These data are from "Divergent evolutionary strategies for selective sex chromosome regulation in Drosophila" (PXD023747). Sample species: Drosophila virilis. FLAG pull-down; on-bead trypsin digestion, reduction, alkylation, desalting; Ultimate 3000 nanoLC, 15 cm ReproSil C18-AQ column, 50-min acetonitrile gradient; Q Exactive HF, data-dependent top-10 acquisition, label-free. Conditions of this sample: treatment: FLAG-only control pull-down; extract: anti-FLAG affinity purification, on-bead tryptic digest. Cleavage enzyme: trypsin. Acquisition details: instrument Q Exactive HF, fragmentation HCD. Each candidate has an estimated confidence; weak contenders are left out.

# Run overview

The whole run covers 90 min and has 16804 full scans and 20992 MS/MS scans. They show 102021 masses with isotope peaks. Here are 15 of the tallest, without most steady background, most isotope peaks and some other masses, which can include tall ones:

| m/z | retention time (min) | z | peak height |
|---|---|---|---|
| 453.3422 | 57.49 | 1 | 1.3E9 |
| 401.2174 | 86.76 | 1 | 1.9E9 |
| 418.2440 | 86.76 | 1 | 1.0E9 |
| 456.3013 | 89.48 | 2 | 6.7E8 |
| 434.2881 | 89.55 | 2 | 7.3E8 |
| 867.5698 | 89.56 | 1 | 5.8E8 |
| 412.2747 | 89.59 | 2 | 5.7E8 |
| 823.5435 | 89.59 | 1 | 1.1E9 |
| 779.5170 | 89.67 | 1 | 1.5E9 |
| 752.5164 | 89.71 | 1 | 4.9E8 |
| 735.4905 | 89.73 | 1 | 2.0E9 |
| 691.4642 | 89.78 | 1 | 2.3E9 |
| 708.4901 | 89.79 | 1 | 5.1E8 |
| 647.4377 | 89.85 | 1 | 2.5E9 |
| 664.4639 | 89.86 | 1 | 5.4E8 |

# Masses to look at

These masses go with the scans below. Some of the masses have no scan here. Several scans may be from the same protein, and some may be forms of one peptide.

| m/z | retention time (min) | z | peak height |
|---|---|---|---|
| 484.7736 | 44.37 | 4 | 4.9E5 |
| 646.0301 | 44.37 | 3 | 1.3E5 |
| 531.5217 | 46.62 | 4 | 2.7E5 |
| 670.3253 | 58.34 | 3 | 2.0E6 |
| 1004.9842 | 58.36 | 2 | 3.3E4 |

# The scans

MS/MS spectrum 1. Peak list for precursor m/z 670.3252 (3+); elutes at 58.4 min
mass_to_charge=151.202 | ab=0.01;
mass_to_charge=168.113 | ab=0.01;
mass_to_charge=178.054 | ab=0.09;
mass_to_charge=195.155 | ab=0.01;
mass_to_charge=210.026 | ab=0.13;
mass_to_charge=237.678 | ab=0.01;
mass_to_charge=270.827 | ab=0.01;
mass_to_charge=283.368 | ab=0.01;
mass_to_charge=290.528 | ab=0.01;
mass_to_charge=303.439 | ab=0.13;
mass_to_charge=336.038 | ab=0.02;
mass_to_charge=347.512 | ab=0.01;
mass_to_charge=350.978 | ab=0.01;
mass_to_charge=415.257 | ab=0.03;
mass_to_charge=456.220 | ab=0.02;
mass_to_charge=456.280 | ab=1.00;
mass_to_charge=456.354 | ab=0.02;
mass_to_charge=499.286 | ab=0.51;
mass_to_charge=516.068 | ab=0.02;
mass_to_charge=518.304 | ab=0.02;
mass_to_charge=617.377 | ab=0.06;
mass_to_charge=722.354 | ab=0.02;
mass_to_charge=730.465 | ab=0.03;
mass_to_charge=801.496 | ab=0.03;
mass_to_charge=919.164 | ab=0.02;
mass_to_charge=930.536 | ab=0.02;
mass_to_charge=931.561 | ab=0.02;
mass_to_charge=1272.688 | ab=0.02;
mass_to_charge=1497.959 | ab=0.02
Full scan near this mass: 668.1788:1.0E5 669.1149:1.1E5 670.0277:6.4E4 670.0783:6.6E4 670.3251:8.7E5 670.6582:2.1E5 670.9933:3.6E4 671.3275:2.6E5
Top candidate: AADSDNYGGDLEAIVNTKR
Chance of being right: 90%
Explained peaks:
mass_to_charge=151.202 | ab=0.01 | id=?;
mass_to_charge=168.113 | ab=0.01 | id=?;
mass_to_charge=178.054 | ab=0.09 | id=?;
mass_to_charge=195.155 | ab=0.01 | id=?;
mass_to_charge=210.026 | ab=0.13 | id=?;
mass_to_charge=237.678 | ab=0.01 | id=?;
mass_to_charge=270.827 | ab=0.01 | id=?;
mass_to_charge=283.368 | ab=0.01 | id=?;
mass_to_charge=290.528 | ab=0.01 | id=?;
mass_to_charge=303.439 | ab=0.13 | id=?;
mass_to_charge=336.038 | ab=0.02 | id=?;
mass_to_charge=347.512 | ab=0.01 | id=?;
mass_to_charge=350.978 | ab=0.01 | id=?;
mass_to_charge=415.257 | ab=0.03 | id=?;
mass_to_charge=456.220 | ab=0.02 | id=?;
mass_to_charge=456.280 | ab=1.00 | id=?;
mass_to_charge=456.354 | ab=0.02 | id=?;
mass_to_charge=499.286 | ab=0.51 | id=?;
mass_to_charge=516.068 | ab=0.02 | id=?;
mass_to_charge=518.304 | ab=0.02 | id=y4;
mass_to_charge=617.377 | ab=0.06 | id=y5;
mass_to_charge=722.354 | ab=0.02 | id=?;
mass_to_charge=730.465 | ab=0.03 | id=y6;
mass_to_charge=801.496 | ab=0.03 | id=y7;
mass_to_charge=919.164 | ab=0.02 | id=?;
mass_to_charge=930.536 | ab=0.02 | id=y8;
mass_to_charge=931.561 | ab=0.02 | id=?;
mass_to_charge=1272.688 | ab=0.02 | id=y12;
mass_to_charge=1497.959 | ab=0.02 | id=?

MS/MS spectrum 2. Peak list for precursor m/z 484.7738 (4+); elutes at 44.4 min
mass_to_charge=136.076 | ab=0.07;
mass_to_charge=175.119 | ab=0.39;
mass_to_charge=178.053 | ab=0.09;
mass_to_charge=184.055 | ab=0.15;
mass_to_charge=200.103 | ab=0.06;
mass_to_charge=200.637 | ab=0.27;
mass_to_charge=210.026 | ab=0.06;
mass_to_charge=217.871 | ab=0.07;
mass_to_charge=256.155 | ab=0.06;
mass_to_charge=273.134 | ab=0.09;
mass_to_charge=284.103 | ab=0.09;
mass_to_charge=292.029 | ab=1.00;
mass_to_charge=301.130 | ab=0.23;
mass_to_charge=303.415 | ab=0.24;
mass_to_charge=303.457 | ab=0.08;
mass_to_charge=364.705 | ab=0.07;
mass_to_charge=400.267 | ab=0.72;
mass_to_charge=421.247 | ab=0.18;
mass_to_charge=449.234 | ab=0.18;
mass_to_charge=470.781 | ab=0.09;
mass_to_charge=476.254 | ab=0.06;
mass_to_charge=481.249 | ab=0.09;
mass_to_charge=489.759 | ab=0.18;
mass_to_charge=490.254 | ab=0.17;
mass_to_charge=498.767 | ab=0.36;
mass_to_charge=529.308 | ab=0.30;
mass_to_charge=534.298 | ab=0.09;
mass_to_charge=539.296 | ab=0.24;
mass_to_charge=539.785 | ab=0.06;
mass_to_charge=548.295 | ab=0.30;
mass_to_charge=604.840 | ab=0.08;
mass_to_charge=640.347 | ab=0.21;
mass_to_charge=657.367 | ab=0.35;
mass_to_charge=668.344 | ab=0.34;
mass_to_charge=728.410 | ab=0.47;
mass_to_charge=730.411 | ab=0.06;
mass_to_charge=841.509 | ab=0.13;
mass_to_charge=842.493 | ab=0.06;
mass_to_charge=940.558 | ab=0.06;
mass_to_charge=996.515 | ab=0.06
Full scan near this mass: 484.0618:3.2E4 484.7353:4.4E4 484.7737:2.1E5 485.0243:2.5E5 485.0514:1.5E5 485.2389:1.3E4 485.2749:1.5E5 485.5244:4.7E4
Top candidate: (+42.01)-GTKRPNNSVVLAQEPKR
Chance of being right: 99%
Explained peaks:
mass_to_charge=136.076 | ab=0.07 | id=?;
mass_to_charge=175.119 | ab=0.39 | id=y1;
mass_to_charge=178.053 | ab=0.09 | id=?;
mass_to_charge=184.055 | ab=0.15 | id=?;
mass_to_charge=200.103 | ab=0.06 | id=internal AQ;
mass_to_charge=200.637 | ab=0.27 | id=y3²⁺;
mass_to_charge=210.026 | ab=0.06 | id=?;
mass_to_charge=217.871 | ab=0.07 | id=?;
mass_to_charge=256.155 | ab=0.06 | id=y4-H2O²⁺;
mass_to_charge=273.134 | ab=0.09 | id=?;
mass_to_charge=284.103 | ab=0.09 | id=?;
mass_to_charge=292.029 | ab=1.00 | id=?;
mass_to_charge=301.130 | ab=0.23 | id=?;
mass_to_charge=303.415 | ab=0.24 | id=?;
mass_to_charge=303.457 | ab=0.08 | id=?;
mass_to_charge=364.705 | ab=0.07 | id=y6²⁺;
mass_to_charge=400.267 | ab=0.72 | id=y3;
mass_to_charge=421.247 | ab=0.18 | id=y7²⁺;
mass_to_charge=449.234 | ab=0.18 | id=b8²⁺;
mass_to_charge=470.781 | ab=0.09 | id=y8²⁺;
mass_to_charge=476.254 | ab=0.06 | id=?;
mass_to_charge=481.249 | ab=0.09 | id=?;
mass_to_charge=489.759 | ab=0.18 | id=b9-H2O²⁺;
mass_to_charge=490.254 | ab=0.17 | id=b9-NH3²⁺;
mass_to_charge=498.767 | ab=0.36 | id=b9²⁺;
mass_to_charge=529.308 | ab=0.30 | id=y4;
mass_to_charge=534.298 | ab=0.09 | id=?;
mass_to_charge=539.296 | ab=0.24 | id=b10-H2O²⁺;
mass_to_charge=539.785 | ab=0.06 | id=b10-NH3²⁺;
mass_to_charge=548.295 | ab=0.30 | id=b10²⁺;
mass_to_charge=604.840 | ab=0.08 | id=b11²⁺;
mass_to_charge=640.347 | ab=0.21 | id=?;
mass_to_charge=657.367 | ab=0.35 | id=y5;
mass_to_charge=668.344 | ab=0.34 | id=?;
mass_to_charge=728.410 | ab=0.47 | id=y6;
mass_to_charge=730.411 | ab=0.06 | id=?;
mass_to_charge=841.509 | ab=0.13 | id=?;
mass_to_charge=842.493 | ab=0.06 | id=?;
mass_to_charge=940.558 | ab=0.06 | id=y8;
mass_to_charge=996.515 | ab=0.06 | id=b9

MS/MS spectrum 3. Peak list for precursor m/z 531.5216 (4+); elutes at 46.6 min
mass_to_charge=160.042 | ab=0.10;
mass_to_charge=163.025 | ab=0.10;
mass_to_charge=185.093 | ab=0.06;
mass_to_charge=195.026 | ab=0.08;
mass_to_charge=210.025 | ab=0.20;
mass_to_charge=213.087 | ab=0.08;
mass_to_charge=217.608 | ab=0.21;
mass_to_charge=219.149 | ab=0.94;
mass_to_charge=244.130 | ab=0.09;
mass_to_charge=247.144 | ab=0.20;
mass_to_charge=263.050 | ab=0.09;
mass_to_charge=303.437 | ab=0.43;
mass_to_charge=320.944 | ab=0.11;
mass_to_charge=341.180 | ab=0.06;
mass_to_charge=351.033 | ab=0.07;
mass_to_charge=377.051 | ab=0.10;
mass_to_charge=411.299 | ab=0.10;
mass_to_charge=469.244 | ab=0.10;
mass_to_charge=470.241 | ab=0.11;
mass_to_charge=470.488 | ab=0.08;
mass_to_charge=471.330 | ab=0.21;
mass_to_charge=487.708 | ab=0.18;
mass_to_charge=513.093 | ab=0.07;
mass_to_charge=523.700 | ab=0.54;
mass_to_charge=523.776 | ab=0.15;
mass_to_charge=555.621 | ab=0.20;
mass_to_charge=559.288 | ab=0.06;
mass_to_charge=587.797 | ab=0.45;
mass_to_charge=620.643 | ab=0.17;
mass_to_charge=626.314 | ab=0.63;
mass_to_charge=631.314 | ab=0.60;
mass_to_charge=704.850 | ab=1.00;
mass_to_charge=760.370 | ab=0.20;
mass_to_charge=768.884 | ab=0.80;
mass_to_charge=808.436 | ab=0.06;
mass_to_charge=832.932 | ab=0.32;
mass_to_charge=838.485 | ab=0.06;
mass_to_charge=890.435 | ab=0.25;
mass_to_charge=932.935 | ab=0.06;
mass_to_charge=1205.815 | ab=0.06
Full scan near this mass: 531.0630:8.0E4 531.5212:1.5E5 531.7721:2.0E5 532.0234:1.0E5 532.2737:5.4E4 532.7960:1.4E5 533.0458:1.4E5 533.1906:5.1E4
Top candidate: FVPDKQFSGAGSRETAAAQR
Chance of being right: 90%
Explained peaks:
mass_to_charge=160.042 | ab=0.10 | id=?;
mass_to_charge=163.025 | ab=0.10 | id=?;
mass_to_charge=185.093 | ab=0.06 | id=internal PD-CO;
mass_to_charge=195.026 | ab=0.08 | id=?;
mass_to_charge=210.025 | ab=0.20 | id=?;
mass_to_charge=213.087 | ab=0.08 | id=internal PD;
mass_to_charge=217.608 | ab=0.21 | id=?;
mass_to_charge=219.149 | ab=0.94 | id=a2;
mass_to_charge=244.130 | ab=0.09 | id=internal DK;
mass_to_charge=247.144 | ab=0.20 | id=b2;
mass_to_charge=263.050 | ab=0.09 | id=?;
mass_to_charge=303.437 | ab=0.43 | id=?;
mass_to_charge=320.944 | ab=0.11 | id=?;
mass_to_charge=341.180 | ab=0.06 | id=internal PDK;
mass_to_charge=351.033 | ab=0.07 | id=?;
mass_to_charge=377.051 | ab=0.10 | id=?;
mass_to_charge=411.299 | ab=0.10 | id=?;
mass_to_charge=469.244 | ab=0.10 | id=internal PDKQ;
mass_to_charge=470.241 | ab=0.11 | id=y14³⁺;
mass_to_charge=470.488 | ab=0.08 | id=?;
mass_to_charge=471.330 | ab=0.21 | id=?;
mass_to_charge=487.708 | ab=0.18 | id=?;
mass_to_charge=513.093 | ab=0.07 | id=?;
mass_to_charge=523.700 | ab=0.54 | id=?;
mass_to_charge=523.776 | ab=0.15 | id=y10²⁺;
mass_to_charge=555.621 | ab=0.20 | id=y16³⁺;
mass_to_charge=559.288 | ab=0.06 | id=y11²⁺;
mass_to_charge=587.797 | ab=0.45 | id=y12²⁺;
mass_to_charge=620.643 | ab=0.17 | id=?;
mass_to_charge=626.314 | ab=0.63 | id=y18³⁺;
mass_to_charge=631.314 | ab=0.60 | id=y13²⁺;
mass_to_charge=704.850 | ab=1.00 | id=y14²⁺;
mass_to_charge=760.370 | ab=0.20 | id=y15-NH3²⁺;
mass_to_charge=768.884 | ab=0.80 | id=y15²⁺;
mass_to_charge=808.436 | ab=0.06 | id=?;
mass_to_charge=832.932 | ab=0.32 | id=y16²⁺;
mass_to_charge=838.485 | ab=0.06 | id=?;
mass_to_charge=890.435 | ab=0.25 | id=y17²⁺;
mass_to_charge=932.935 | ab=0.06 | id=?;
mass_to_charge=1205.815 | ab=0.06 | id=?

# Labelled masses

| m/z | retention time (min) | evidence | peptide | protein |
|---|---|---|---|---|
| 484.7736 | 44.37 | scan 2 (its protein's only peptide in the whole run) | (+42.01)-GTKRPNNSVVLAQEPKR | U5 small nuclear ribonucleoprotein 40 kDa protein (B4LU69) (rests on one peptide) |
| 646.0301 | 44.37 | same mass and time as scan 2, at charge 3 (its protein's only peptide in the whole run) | (+42.01)-GTKRPNNSVVLAQEPKR | U5 small nuclear ribonucleoprotein 40 kDa protein (B4LU69) (rests on one peptide) |
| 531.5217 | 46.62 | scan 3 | FVPDKQFSGAGSRETAAAQR | SKI-interacting protein SKIP SNW domain-containing protein (B4M284) |
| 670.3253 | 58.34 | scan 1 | AADSDNYGGDLEAIVNTKR | SKI-interacting protein SKIP SNW domain-containing protein (B4M284) |
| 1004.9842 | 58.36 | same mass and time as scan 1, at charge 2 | AADSDNYGGDLEAIVNTKR | SKI-interacting protein SKIP SNW domain-containing protein (B4M284) |

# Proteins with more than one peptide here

- Scans 1 and 3: 2 peptides of SKI-interacting protein SKIP SNW domain-containing protein (Dvir\GJ18702, B4M284). These scans cover residues 460-498 of its 545 residues.